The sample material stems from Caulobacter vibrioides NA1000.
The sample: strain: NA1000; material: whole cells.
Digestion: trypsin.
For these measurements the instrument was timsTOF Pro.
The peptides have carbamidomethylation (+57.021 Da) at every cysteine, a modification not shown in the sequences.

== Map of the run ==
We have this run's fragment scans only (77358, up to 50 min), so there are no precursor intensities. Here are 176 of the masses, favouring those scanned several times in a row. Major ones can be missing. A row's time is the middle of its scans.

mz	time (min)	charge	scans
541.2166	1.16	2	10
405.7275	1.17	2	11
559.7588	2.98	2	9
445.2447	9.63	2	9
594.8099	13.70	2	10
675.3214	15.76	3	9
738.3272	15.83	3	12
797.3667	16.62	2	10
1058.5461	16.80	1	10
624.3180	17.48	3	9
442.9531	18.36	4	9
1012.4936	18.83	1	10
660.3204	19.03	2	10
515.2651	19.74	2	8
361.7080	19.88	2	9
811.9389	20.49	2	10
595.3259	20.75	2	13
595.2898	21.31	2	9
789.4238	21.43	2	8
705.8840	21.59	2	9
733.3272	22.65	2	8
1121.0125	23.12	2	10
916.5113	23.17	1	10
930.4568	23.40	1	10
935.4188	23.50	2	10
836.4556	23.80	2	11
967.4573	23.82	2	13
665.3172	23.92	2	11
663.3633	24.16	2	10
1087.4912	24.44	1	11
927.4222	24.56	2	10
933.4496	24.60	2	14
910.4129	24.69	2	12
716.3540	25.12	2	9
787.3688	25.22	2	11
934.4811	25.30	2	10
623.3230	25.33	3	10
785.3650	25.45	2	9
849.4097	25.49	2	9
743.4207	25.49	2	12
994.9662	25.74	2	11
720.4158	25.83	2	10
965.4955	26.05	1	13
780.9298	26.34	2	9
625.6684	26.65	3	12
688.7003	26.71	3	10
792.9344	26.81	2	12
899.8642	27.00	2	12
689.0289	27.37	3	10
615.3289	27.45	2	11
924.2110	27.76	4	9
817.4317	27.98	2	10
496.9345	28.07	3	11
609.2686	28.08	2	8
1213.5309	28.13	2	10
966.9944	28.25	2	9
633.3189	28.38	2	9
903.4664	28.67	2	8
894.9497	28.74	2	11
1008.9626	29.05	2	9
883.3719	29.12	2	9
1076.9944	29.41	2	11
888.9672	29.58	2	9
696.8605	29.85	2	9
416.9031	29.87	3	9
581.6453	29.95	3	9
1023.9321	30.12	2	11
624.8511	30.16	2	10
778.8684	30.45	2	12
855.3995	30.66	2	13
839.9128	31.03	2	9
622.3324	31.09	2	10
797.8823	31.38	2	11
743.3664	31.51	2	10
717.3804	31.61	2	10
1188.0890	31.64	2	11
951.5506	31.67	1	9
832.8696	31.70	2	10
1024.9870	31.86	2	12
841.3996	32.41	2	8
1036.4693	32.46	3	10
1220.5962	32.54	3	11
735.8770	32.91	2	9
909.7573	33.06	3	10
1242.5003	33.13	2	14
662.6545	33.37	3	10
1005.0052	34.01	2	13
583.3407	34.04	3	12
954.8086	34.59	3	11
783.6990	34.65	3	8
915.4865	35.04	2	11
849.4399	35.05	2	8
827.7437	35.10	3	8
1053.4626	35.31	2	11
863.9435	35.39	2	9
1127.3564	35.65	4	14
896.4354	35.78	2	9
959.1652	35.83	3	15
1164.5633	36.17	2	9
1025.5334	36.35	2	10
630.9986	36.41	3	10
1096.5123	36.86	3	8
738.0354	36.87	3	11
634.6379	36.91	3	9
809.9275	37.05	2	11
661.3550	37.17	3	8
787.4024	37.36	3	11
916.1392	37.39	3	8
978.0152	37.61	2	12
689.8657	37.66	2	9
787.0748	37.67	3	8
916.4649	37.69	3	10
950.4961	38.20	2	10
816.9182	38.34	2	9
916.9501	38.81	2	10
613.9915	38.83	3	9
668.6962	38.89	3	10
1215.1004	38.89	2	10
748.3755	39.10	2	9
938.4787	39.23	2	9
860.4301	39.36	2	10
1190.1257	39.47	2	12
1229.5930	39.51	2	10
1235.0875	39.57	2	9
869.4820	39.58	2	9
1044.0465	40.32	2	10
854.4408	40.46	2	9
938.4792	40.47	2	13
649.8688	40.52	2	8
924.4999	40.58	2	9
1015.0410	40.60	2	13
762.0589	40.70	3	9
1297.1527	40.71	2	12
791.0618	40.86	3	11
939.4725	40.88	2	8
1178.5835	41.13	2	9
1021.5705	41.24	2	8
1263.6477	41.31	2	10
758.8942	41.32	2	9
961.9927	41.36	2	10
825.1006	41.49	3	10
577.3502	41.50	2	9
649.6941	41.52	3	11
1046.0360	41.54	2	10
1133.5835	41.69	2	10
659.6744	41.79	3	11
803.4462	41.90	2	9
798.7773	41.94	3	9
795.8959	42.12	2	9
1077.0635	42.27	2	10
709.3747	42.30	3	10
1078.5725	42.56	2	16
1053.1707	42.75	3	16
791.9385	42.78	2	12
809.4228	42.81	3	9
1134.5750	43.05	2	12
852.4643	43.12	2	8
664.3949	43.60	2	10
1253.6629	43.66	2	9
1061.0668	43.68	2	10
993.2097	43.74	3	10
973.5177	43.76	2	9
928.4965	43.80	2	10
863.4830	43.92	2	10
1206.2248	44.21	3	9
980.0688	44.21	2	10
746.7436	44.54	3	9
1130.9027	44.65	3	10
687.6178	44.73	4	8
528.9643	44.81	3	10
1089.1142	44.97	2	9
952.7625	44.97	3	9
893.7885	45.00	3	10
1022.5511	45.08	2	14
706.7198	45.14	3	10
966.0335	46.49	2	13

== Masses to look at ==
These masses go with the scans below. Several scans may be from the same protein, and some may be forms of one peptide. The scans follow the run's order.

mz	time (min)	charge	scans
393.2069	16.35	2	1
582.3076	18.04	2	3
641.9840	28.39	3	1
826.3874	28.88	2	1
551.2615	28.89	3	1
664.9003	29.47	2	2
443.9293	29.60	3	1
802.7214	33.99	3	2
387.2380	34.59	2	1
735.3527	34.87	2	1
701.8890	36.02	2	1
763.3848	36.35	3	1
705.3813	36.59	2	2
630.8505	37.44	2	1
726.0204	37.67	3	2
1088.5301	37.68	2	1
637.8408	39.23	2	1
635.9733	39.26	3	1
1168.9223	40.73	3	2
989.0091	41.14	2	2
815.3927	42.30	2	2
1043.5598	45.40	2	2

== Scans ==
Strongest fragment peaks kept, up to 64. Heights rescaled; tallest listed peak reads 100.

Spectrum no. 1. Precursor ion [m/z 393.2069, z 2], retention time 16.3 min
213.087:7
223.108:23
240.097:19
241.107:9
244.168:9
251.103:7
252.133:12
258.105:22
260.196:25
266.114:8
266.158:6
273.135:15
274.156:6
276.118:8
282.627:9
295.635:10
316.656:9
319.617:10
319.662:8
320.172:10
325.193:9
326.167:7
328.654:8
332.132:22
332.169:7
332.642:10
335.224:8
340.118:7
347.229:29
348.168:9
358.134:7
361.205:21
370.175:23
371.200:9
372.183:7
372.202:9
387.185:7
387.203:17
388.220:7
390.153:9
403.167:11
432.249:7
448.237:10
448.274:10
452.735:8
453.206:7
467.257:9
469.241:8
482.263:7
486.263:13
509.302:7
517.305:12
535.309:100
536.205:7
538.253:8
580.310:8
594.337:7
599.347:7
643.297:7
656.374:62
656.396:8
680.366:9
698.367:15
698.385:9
Assignment: SYSTSIK, almost certain
Source protein: Phosphomannomutase/phosphoglucomutase (CCNA_02347, A0A0H3CAF5)
Peak annotations:
223.108,a2
251.103,b2
260.196,y2
276.118,internal-STS
347.229,y3
448.274,y4
517.305,y5-H2O
535.309,y5
680.366,y6-H2O
698.367,y6

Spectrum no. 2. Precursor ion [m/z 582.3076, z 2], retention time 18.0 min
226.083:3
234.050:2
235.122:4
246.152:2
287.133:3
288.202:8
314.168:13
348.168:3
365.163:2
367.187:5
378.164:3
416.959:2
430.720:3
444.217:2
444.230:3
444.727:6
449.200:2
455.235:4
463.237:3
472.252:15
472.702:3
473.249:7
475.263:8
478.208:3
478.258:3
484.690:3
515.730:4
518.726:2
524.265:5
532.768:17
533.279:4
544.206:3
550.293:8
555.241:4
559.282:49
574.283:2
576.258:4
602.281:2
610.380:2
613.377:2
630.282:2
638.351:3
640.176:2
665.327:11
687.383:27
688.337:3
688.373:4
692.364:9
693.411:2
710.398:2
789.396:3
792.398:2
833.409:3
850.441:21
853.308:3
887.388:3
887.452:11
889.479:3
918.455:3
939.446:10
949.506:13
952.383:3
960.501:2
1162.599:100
Assignment: VDVYKSPEAR, almost certain
Source protein: N-acetyl-glucosamine/N-acetyl-chitin oligosaccharide outer membrane transporter nagA (nagA, A0A0H3C6W8)
Peak annotations:
246.152,y2
314.168,b3
378.164,internal-DVY
472.252,y4
475.263,y8^2
524.265,y9-NH3^2
532.768,y9^2
559.282,y5
687.383,y6
692.364,b6
833.409,y7-NH3
850.441,y7
918.455,b8
949.506,y8

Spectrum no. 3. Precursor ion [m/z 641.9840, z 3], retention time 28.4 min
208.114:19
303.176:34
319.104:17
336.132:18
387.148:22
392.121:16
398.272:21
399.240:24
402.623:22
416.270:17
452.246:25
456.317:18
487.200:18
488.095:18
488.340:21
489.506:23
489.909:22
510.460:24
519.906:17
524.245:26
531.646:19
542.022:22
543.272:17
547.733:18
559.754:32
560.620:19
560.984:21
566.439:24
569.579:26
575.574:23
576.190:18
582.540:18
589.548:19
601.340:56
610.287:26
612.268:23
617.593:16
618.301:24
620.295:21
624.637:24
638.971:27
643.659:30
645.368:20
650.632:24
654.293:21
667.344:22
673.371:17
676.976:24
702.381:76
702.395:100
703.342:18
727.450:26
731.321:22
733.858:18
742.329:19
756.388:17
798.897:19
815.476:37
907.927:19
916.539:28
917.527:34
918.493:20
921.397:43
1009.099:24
Assignment: TKGCVGSCASTLTANLGAR, highly likely
Source protein: N-acetyl-glucosamine/N-acetyl-chitin oligosaccharide outer membrane transporter nagA (nagA, A0A0H3C6W8)
Peak annotations:
303.176,y3
399.240,y4-NH3
601.340,y6
702.395,y7
815.476,y8
916.539,y9
921.397,b9

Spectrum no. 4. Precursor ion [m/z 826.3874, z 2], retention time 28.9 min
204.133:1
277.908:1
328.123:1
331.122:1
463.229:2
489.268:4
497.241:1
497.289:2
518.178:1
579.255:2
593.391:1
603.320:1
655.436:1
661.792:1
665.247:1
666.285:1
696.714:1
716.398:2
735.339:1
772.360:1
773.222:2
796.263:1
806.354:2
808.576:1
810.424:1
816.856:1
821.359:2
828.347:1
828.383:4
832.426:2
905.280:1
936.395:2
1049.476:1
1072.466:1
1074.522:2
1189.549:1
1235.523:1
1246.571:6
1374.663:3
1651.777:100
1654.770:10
Assignment: GGYKGDGWDLNGEVGK, almost certain
Source protein: N-acetyl-glucosamine/N-acetyl-chitin oligosaccharide outer membrane transporter nagA (nagA, A0A0H3C6W8)
Peak annotations:
204.133,y2
463.229,b5
489.268,y5
603.320,y6
666.285,b13-H2O^2
716.398,y7
821.359,b8
936.395,b9
1049.476,b10
1074.522,y10
1189.549,y11
1246.571,y12
1374.663,y13
1651.777,p

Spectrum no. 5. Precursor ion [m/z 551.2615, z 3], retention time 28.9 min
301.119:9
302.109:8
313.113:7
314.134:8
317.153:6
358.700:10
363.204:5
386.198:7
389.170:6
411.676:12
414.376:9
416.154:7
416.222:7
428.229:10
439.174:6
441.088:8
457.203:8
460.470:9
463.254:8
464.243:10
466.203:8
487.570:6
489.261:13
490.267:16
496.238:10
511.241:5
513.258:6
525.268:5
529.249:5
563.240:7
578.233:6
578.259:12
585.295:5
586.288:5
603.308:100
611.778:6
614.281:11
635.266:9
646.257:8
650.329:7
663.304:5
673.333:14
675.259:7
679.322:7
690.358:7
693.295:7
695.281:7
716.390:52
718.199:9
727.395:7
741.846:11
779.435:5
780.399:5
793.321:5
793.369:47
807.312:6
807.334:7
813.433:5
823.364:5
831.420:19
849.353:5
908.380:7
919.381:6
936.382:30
Same neutral mass as scan 4, in a different charge state and at about the same time. Shared peaks include scan 4's b9, y5, y6 and y7.
Assignment: GGYKGDGWDLNGEVGK, highly likely
Source protein: N-acetyl-glucosamine/N-acetyl-chitin oligosaccharide outer membrane transporter nagA (nagA, A0A0H3C6W8)
Peak annotations:
358.700,y7^2
416.154,internal-GDGW
416.222,y8^2
489.261,y5
529.249,y10-NH3^2
578.259,b6
585.295,y6-H2O
586.288,y6-NH3
603.308,y6
635.266,b7
679.322,y13-NH3^2
716.390,y7
831.420,y8
936.382,b9

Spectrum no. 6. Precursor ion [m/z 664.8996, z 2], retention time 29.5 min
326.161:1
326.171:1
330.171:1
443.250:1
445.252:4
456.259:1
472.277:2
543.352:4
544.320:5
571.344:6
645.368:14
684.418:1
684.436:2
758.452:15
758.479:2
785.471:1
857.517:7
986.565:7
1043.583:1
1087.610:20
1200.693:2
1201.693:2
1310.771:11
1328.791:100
Assignment: KITEVITVNGVR, almost certain
Source protein: Phosphomannomutase/phosphoglucomutase (CCNA_02347, A0A0H3CAF5)
Peak annotations:
443.250,internal-ITEV
445.252,y4
472.277,b4
543.352,a5
544.320,y5
571.344,b5
645.368,y6
684.436,b6
758.452,y7
785.471,b7
857.517,y8
986.565,y9
1087.610,y10
1200.693,y11
1201.693,y11 iso1
1328.791,p

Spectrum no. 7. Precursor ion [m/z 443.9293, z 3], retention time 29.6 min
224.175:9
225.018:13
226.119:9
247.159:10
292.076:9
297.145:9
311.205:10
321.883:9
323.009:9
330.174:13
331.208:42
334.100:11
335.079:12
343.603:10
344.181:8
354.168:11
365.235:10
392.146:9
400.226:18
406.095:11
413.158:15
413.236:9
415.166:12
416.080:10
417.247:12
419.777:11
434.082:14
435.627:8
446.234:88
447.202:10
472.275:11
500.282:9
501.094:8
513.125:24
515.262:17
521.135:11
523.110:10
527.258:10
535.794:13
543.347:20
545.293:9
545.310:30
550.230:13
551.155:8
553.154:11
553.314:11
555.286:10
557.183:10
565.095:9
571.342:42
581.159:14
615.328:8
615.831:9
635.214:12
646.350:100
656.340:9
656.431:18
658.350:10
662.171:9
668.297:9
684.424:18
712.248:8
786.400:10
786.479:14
Compared with scan 6, this peptide measures about 0.98 Da heavier. Recurring here: that scan's b4, b5 and b6. Moved by the same mass: that scan's y4 to 446.234, y6 to 646.350.
Assignment: KITEVITVN[Deamidated]GVR, almost certain
Source protein: Phosphomannomutase/phosphoglucomutase (CCNA_02347, A0A0H3CAF5)
Peak annotations:
224.175,b2-H2O
331.208,y3
344.181,internal-ITE
446.234,y4
472.275,b4
500.282,b9^2
535.794,y10-H2O^2
543.347,a5
571.342,b5
646.350,y6
656.431,a6
684.424,b6

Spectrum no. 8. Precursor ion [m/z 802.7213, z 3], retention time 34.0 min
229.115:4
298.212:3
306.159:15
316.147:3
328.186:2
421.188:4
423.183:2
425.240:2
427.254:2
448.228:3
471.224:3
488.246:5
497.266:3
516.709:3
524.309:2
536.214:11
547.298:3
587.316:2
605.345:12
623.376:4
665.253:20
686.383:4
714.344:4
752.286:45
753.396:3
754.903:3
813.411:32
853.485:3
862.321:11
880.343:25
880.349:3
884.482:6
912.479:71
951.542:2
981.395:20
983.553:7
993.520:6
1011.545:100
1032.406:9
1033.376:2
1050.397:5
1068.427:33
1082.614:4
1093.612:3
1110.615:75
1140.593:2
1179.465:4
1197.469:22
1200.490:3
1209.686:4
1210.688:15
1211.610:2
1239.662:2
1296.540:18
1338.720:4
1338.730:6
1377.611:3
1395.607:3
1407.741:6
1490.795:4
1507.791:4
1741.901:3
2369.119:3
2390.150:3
Assignment: ASSNKPEVVVVVESTQSEDDMR, almost certain
Source protein: Phosphomannomutase/phosphoglucomutase (CCNA_02347, A0A0H3CAF5)
Peak annotations:
298.212,internal-VVV
306.159,y2
328.186,internal-EVV
421.188,y3
425.240,internal-PEVV
427.254,internal-EVVV
448.228,b9-NH3^2
471.224,b5-NH3
488.246,b5
524.309,internal-PEVVV
536.214,y4
547.298,b11-NH3^2
605.345,b12^2
623.376,internal-PEVVVV
665.253,y5
714.344,b7
752.286,y6
754.903,b15-H2O^2
813.411,b8
880.349,y7
884.482,a9
912.479,b9
981.395,y8
983.553,a10
1011.545,b10
1068.427,y9
1082.614,a11
1110.615,b11
1179.465,y10-H2O
1197.469,y10
1209.686,b12
1296.540,y11
1338.730,b13
1395.607,y12
1407.741,b14-H2O
1741.901,b17

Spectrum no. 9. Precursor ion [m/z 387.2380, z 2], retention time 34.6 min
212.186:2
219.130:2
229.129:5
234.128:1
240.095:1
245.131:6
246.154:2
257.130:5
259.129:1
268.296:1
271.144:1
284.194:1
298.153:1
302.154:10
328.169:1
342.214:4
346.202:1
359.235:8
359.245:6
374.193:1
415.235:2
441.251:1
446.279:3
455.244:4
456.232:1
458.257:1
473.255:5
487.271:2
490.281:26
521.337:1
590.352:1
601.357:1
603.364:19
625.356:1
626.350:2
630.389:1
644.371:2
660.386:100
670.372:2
Assignment: IGLMLAR, almost certain
Source protein: Phosphomannomutase/phosphoglucomutase (CCNA_02347, A0A0H3CAF5)
Peak annotations:
229.129,y2-NH3
245.131,internal-LM
246.154,y2
284.194,b3
302.154,internal-GLM
342.214,y3-NH3
359.245,y3
415.235,b4
473.255,y4-NH3
490.281,y4
603.364,y5
660.386,y6

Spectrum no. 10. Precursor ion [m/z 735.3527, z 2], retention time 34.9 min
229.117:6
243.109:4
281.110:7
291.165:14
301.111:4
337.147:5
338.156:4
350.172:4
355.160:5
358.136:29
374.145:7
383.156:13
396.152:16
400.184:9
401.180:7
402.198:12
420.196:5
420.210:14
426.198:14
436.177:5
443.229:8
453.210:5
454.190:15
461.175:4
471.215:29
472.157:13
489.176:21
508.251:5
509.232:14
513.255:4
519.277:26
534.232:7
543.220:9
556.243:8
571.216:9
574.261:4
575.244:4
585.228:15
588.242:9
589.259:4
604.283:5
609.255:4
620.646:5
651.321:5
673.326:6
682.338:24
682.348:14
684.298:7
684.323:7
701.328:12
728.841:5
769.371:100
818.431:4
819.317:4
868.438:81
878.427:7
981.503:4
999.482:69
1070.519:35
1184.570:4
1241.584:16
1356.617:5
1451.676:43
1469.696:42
Assignment: IDGNAMVSYVESGK, almost certain
Source protein: N-acetyl-glucosamine/N-acetyl-chitin oligosaccharide outer membrane transporter nagA (nagA, A0A0H3C6W8)
Peak annotations:
229.117,b2
243.109,internal-GNA
291.165,y3
350.172,internal-VSY
358.136,internal-DGNA
383.156,b4-NH3
400.184,b4
402.198,y4-H2O
420.210,y4
453.210,b5-H2O
454.190,b5-NH3
471.215,b5
519.277,y5
585.228,b6-NH3
682.338,y6
684.298,b7-NH3
701.328,b7
769.371,y7
868.438,y8
999.482,y9
1070.519,y10
1184.570,y11
1241.584,y12
1356.617,y13
1469.696,p

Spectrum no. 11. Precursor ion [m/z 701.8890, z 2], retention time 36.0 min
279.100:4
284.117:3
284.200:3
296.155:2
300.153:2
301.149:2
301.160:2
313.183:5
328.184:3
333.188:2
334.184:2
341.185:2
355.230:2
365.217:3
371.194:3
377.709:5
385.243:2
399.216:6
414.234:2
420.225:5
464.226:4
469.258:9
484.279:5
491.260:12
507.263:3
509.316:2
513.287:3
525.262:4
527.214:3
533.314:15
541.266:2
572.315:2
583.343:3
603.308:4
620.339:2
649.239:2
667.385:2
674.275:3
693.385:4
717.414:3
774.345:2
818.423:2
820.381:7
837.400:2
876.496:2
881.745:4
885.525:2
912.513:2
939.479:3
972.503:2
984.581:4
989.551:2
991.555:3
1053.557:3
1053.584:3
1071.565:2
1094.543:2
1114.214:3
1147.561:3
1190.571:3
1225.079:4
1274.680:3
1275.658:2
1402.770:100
Assignment: KGDLQGSLLASWK, highly likely
Source protein: N-acetyl-glucosamine/N-acetyl-chitin oligosaccharide outer membrane transporter nagA (nagA, A0A0H3C6W8)
Peak annotations:
301.149,b3
333.188,y2
414.234,b4
420.225,y3
491.260,y4
525.262,b5-NH3
693.385,p-NH3^2
912.513,b9
972.503,y9-NH3
989.551,y9
1053.557,b11-NH3
1274.680,y12
1402.770,p

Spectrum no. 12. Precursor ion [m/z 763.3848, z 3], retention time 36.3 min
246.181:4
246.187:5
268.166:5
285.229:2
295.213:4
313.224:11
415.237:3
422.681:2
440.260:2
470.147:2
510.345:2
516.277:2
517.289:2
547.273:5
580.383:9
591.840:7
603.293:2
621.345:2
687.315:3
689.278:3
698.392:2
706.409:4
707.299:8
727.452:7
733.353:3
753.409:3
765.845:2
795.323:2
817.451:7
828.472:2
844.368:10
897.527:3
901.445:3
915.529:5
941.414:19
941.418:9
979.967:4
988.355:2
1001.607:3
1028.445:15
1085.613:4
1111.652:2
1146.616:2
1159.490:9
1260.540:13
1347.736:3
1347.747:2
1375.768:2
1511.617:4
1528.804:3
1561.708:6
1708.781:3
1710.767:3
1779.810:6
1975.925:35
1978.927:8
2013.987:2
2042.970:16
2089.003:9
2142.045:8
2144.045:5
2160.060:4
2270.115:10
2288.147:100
Assignment: KALPVAFTSLTMSPHCGDEVK, almost certain
Source protein: Phosphomannomutase/phosphoglucomutase (CCNA_02347, A0A0H3CAF5)
Peak annotations:
246.181,y2
268.166,internal-PVA
285.229,a3
295.213,b3-H2O
313.224,b3
415.237,internal-PVAF
422.681,y7^2
470.147,internal-HCGD
547.273,y5
580.383,b6
687.315,y12^2
707.299,y6
727.452,b7
844.368,y7
897.527,b9-H2O
915.529,b9
941.414,y8
979.967,y18-NH3^2
1028.445,y9
1111.652,b11-H2O
1159.490,y10
1260.540,y11
1347.736,b13
1561.708,y14
1708.781,y15
1779.810,y16
1975.925,y18
2042.970,b19
2089.003,y19
2142.045,b20
2160.060,y20
2288.147,p

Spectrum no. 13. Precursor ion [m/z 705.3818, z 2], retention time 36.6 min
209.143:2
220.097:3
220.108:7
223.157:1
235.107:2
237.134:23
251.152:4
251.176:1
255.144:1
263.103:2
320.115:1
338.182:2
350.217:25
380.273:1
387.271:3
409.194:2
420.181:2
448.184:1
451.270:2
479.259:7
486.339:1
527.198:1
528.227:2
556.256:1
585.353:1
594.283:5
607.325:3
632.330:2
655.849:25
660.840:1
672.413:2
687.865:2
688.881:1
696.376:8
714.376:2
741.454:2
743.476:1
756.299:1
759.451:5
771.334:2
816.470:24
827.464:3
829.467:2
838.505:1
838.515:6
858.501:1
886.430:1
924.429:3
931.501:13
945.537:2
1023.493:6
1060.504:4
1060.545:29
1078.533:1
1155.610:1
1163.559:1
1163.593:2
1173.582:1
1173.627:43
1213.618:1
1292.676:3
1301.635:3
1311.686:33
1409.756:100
Assignment: VHLEDGSWVLVR, almost certain
Source protein: Phosphomannomutase/phosphoglucomutase (CCNA_02347, A0A0H3CAF5)
Peak annotations:
209.143,a2
223.157,internal-HL-CO
237.134,b2
251.152,internal-HL
350.217,b3
387.271,y3
479.259,b4
486.339,y4
594.283,b5
655.849,y11^2
672.413,y5
696.376,p-H2O^2
741.454,y6-H2O
759.451,y6
816.470,y7
924.429,b8
931.501,y8
1023.493,b9
1060.545,y9
1155.610,y10-H2O
1173.627,y10
1292.676,y11-H2O
1409.756,p

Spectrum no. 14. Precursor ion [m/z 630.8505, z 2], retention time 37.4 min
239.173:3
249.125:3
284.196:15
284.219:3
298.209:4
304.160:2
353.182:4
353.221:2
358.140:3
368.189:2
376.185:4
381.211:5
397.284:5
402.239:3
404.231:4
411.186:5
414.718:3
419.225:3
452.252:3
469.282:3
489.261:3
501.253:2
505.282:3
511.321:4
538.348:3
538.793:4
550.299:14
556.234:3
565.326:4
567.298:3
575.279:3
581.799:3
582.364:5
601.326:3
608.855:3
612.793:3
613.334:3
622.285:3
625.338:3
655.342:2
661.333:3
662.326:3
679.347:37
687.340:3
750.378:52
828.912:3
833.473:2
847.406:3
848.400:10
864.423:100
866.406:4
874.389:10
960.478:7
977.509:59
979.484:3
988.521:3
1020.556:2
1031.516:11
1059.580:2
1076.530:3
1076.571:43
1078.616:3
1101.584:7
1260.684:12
Assignment: AIVLNAEFVER, almost certain
Source protein: Phosphomannomutase/phosphoglucomutase (CCNA_02347, A0A0H3CAF5)
Peak annotations:
284.196,b3
304.160,y2
376.185,internal-EFV
397.284,b4
489.261,y8^2
511.321,b5
538.793,y9^2
550.299,y4
565.326,b6-NH3
582.364,b6
661.333,y5-H2O
662.326,y5-NH3
679.347,y5
750.378,y6
847.406,y7-NH3
864.423,y7
960.478,y8-NH3
977.509,y8
1076.571,y9

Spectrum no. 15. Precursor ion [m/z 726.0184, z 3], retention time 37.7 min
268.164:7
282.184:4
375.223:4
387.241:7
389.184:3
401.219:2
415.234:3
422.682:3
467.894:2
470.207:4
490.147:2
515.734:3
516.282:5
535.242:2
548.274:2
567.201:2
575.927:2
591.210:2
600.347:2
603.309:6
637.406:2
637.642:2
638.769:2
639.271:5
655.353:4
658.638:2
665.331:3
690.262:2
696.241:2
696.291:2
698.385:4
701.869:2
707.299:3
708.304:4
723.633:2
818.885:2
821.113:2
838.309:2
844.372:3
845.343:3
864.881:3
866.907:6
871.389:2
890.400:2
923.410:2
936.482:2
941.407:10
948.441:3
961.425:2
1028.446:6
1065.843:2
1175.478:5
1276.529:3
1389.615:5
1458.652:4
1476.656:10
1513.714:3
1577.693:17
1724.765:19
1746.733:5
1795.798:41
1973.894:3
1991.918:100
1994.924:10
Compared with scan 12, this peptide measures about 112.10 Da lighter. Recurring here: that scan's y6, y7, y7^2, y8 and y9.
Assignment: ALPVAFTSLTM[Oxidation]SPHCGDEVK, almost certain
Source protein: Phosphomannomutase/phosphoglucomutase (CCNA_02347, A0A0H3CAF5)
Peak annotations:
268.164,internal-PVA
282.184,b3
375.223,y3
415.234,internal-PVAF
422.682,y7^2
516.282,internal-PVAFT
567.201,internal-PHCGD
603.309,internal-PVAFTS
638.769,y11^2
696.241,internal-PHCGDE
707.299,y6
844.372,y7
923.410,y8-H2O
941.407,y8
1028.446,y9
1175.478,y10
1276.529,y11
1389.615,y12
1458.652,y13-H2O
1476.656,y13
1577.693,y14
1724.765,y15
1795.798,y16
1973.894,y18-H2O
1991.918,y18

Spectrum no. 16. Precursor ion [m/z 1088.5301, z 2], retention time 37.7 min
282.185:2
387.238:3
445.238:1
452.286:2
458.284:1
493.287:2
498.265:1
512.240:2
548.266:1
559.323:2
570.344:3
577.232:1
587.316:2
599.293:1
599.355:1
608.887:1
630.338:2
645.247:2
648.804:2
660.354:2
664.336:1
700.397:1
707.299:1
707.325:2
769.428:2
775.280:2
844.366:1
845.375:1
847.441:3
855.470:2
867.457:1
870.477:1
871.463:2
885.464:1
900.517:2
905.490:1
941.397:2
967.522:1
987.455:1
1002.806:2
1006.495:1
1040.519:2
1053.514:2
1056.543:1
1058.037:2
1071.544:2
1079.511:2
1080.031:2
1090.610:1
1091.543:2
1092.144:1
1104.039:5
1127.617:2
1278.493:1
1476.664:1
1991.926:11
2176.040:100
The same neutral mass as scan 15, at another charge and at about the same time. The peaks in common include that scan's b3, y6, y7, y8, y13 and y18.
Assignment: ALPVAFTSLTM[Oxidation]SPHCGDEVK, highly likely
Source protein: Phosphomannomutase/phosphoglucomutase (CCNA_02347, A0A0H3CAF5)
Peak annotations:
282.185,b3
452.286,b5
599.355,b6
700.397,b7
707.299,y6
769.428,b8-H2O
844.366,y7
845.375,y7 iso1
900.517,b9
941.397,y8
987.455,y18-H2O^2
1079.511,p-H2O^2
1080.031,p-NH3^2
1476.664,y13
1991.926,y18
2176.040,p

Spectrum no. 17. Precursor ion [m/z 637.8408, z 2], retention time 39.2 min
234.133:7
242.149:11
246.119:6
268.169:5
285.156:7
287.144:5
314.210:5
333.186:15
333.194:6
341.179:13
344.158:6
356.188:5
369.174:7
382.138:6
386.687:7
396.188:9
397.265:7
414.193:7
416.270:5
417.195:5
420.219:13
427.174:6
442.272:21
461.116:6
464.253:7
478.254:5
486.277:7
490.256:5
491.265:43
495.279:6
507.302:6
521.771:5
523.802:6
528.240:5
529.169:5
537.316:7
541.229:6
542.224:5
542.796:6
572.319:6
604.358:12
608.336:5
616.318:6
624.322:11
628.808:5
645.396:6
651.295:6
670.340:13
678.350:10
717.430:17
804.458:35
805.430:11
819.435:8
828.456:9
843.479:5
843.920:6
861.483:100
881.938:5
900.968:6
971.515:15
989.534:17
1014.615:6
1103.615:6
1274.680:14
Against scan 11, this peptide measures about 128.10 Da lighter. Recurring here: scan 11's y2, y3, y4 and y9.
Assignment: GDLQGSLLASWK, almost certain
Source protein: N-acetyl-glucosamine/N-acetyl-chitin oligosaccharide outer membrane transporter nagA (nagA, A0A0H3C6W8)
Peak annotations:
242.149,internal-LQ
314.210,internal-SLL
333.194,y2
396.188,b4-H2O
414.193,b4
420.219,y3
486.277,y9-H2O^2
491.265,y4
495.279,y9^2
541.229,b6-NH3
717.430,y6
804.458,y7
843.479,y8-H2O
861.483,y8
971.515,y9-H2O
989.534,y9
1274.680,p

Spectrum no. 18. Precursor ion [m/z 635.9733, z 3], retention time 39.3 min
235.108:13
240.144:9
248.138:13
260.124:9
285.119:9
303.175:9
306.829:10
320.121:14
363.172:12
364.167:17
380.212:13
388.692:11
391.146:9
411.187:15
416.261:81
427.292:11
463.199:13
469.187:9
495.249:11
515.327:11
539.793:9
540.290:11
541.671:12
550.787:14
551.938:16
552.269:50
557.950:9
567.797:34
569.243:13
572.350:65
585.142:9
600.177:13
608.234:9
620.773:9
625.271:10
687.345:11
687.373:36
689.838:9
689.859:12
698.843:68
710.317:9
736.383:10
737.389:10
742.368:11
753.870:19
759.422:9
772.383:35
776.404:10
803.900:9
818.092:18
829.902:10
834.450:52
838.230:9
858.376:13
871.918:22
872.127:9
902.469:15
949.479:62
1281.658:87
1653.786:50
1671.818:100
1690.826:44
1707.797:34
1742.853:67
Assignment: YAQFDFGKDFDGVIQR, almost certain
Source protein: N-acetyl-glucosamine/N-acetyl-chitin oligosaccharide outer membrane transporter nagA (nagA, A0A0H3C6W8)
Peak annotations:
235.108,b2
303.175,y2
363.172,b3
416.261,y3
515.327,y4
567.797,y10^2
572.350,y5
608.234,b5-NH3
625.271,b5
687.373,y6
689.838,y12-H2O^2
698.843,y12^2
772.383,y13^2
834.450,y7
871.918,y15^2
949.479,y8
1281.658,y11
1653.786,y14-H2O
1671.818,y14
1742.853,y15

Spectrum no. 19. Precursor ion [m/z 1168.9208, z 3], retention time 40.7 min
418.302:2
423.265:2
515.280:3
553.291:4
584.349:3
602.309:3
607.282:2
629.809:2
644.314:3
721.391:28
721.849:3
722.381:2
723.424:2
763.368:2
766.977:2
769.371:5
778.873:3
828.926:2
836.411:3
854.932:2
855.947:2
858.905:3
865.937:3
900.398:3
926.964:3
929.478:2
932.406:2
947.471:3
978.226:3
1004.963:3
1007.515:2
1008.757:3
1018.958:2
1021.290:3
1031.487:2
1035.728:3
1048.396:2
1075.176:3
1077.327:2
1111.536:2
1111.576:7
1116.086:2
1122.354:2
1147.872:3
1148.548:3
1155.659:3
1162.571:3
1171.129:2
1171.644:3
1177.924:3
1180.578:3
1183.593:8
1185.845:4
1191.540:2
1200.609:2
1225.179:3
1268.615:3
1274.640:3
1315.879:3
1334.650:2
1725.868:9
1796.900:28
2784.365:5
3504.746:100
Assignment: EHQTGQQYAGIAITGVAAPASSFNPSTVPSNYLK, about even
Source protein: N-acetyl-glucosamine/N-acetyl-chitin oligosaccharide outer membrane transporter nagA (nagA, A0A0H3C6W8), if the peptide is right
Peak annotations:
423.265,y3
553.291,y10^2
607.282,b11^2
721.391,y6
769.371,b15-H2O^2
854.932,y16^2
947.471,b19^2
1334.650,b27-NH3^2
1725.868,b17
1796.900,b18
2784.365,b28
3504.746,p

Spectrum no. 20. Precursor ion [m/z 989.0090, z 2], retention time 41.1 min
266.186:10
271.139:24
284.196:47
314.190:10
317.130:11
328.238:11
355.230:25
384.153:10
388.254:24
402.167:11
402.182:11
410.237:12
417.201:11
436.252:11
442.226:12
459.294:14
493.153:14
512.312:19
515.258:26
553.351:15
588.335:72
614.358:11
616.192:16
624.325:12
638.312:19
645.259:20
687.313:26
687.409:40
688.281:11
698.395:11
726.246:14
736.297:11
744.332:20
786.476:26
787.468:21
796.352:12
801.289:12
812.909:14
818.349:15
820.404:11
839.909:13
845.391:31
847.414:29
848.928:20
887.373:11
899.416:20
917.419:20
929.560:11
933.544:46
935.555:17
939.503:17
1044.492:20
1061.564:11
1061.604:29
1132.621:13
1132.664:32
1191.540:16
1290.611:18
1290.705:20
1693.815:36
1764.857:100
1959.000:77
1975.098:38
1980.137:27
Assignment: VIAACGN[Deamidated]GTAGAFVVEALQK, almost certain
Source protein: Phosphomannomutase/phosphoglucomutase (CCNA_02347, A0A0H3CAF5)
Peak annotations:
266.186,b3-H2O
284.196,b3
355.230,b4
388.254,y3
442.226,internal-EALQ
459.294,y4
515.258,b5
588.335,y5
687.313,b7
687.409,y6
744.332,b8
786.476,y7
845.391,b9
847.414,y17^2
933.544,y8
1044.492,b12
1061.604,y10
1132.621,y11
1191.540,b13
1290.611,b14
1290.705,y13
1693.815,y17
1764.857,y18

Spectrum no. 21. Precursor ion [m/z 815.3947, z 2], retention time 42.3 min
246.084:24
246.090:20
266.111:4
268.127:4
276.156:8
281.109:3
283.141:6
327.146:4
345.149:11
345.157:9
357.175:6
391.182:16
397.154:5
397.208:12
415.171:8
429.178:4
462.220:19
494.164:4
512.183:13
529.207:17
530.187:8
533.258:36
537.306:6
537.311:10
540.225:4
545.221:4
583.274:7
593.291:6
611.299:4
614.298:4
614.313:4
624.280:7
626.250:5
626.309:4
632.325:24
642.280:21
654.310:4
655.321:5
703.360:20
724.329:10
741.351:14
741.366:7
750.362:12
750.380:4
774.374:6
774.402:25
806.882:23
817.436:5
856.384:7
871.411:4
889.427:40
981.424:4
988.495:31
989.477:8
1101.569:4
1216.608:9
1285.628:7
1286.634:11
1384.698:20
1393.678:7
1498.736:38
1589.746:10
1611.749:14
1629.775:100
Assignment: none found

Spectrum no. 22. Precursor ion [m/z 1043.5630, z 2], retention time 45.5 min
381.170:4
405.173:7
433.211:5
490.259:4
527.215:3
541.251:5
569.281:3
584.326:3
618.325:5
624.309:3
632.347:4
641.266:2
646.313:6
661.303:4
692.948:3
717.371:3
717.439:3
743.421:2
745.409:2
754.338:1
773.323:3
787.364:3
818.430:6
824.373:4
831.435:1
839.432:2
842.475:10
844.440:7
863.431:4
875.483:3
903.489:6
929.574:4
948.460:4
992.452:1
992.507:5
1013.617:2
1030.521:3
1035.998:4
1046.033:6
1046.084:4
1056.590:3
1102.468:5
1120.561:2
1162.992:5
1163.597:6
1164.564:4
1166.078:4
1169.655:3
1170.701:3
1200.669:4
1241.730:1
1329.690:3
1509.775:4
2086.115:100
Assignment: FPSTNVAEALTIVPGVTVDR, highly likely
Source protein: N-acetyl-glucosamine/N-acetyl-chitin oligosaccharide outer membrane transporter nagA (nagA, A0A0H3C6W8)
Peak annotations:
433.211,b4
490.259,y4
618.325,a6
646.313,b6
842.475,y8
1030.521,b10
1056.590,y10
2086.115,p

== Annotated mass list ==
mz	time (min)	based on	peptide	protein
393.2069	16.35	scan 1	SYSTSIK	Phosphomannomutase/phosphoglucomutase (A0A0H3CAF5)
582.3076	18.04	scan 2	VDVYKSPEAR	nagA
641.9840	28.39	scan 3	TKGCVGSCASTLTANLGAR	nagA
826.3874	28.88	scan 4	GGYKGDGWDLNGEVGK	nagA
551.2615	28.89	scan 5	GGYKGDGWDLNGEVGK	nagA
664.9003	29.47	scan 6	KITEVITVNGVR	Phosphomannomutase/phosphoglucomutase (A0A0H3CAF5)
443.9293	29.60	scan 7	KITEVITVN[Deamidated]GVR	Phosphomannomutase/phosphoglucomutase (A0A0H3CAF5)
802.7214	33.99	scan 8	ASSNKPEVVVVVESTQSEDDMR	Phosphomannomutase/phosphoglucomutase (A0A0H3CAF5)
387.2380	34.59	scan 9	IGLMLAR	Phosphomannomutase/phosphoglucomutase (A0A0H3CAF5)
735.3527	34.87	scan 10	IDGNAMVSYVESGK	nagA
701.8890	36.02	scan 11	KGDLQGSLLASWK	nagA
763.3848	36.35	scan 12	KALPVAFTSLTMSPHCGDEVK	Phosphomannomutase/phosphoglucomutase (A0A0H3CAF5)
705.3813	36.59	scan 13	VHLEDGSWVLVR	Phosphomannomutase/phosphoglucomutase (A0A0H3CAF5)
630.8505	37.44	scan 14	AIVLNAEFVER	Phosphomannomutase/phosphoglucomutase (A0A0H3CAF5)
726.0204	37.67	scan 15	ALPVAFTSLTM[Oxidation]SPHCGDEVK	Phosphomannomutase/phosphoglucomutase (A0A0H3CAF5)
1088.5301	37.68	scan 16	ALPVAFTSLTM[Oxidation]SPHCGDEVK	Phosphomannomutase/phosphoglucomutase (A0A0H3CAF5)
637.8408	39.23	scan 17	GDLQGSLLASWK	nagA
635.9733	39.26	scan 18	YAQFDFGKDFDGVIQR	nagA
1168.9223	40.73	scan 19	EHQTGQQYAGIAITGVAAPASSFNPSTVPSNYLK (uncertain)	nagA, if the peptide is right
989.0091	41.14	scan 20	VIAACGN[Deamidated]GTAGAFVVEALQK	Phosphomannomutase/phosphoglucomutase (A0A0H3CAF5)
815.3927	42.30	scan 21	unlabelled	-
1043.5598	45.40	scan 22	FPSTNVAEALTIVPGVTVDR	nagA

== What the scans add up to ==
- Scans 1, 6, 7, 8, 9, 12, 13, 14, 15, 16 and 20: 9 peptides of Phosphomannomutase/phosphoglucomutase (CCNA_02347, A0A0H3CAF5). These scans cover residues 72-78, 150-160, 191-210, 280-286, 386-406 and 431-476 of its 498 residues.
- Scans 2, 3, 4, 5, 10, 11, 17, 18 and 22: 8 peptides of N-acetyl-glucosamine/N-acetyl-chitin oligosaccharide outer membrane transporter nagA (nagA, A0A0H3C6W8). These scans cover residues 70-89, 144-153, 192-204, 252-270, 375-390, 459-474 and 531-544 of its 889 residues. Scan 19 may belong here too.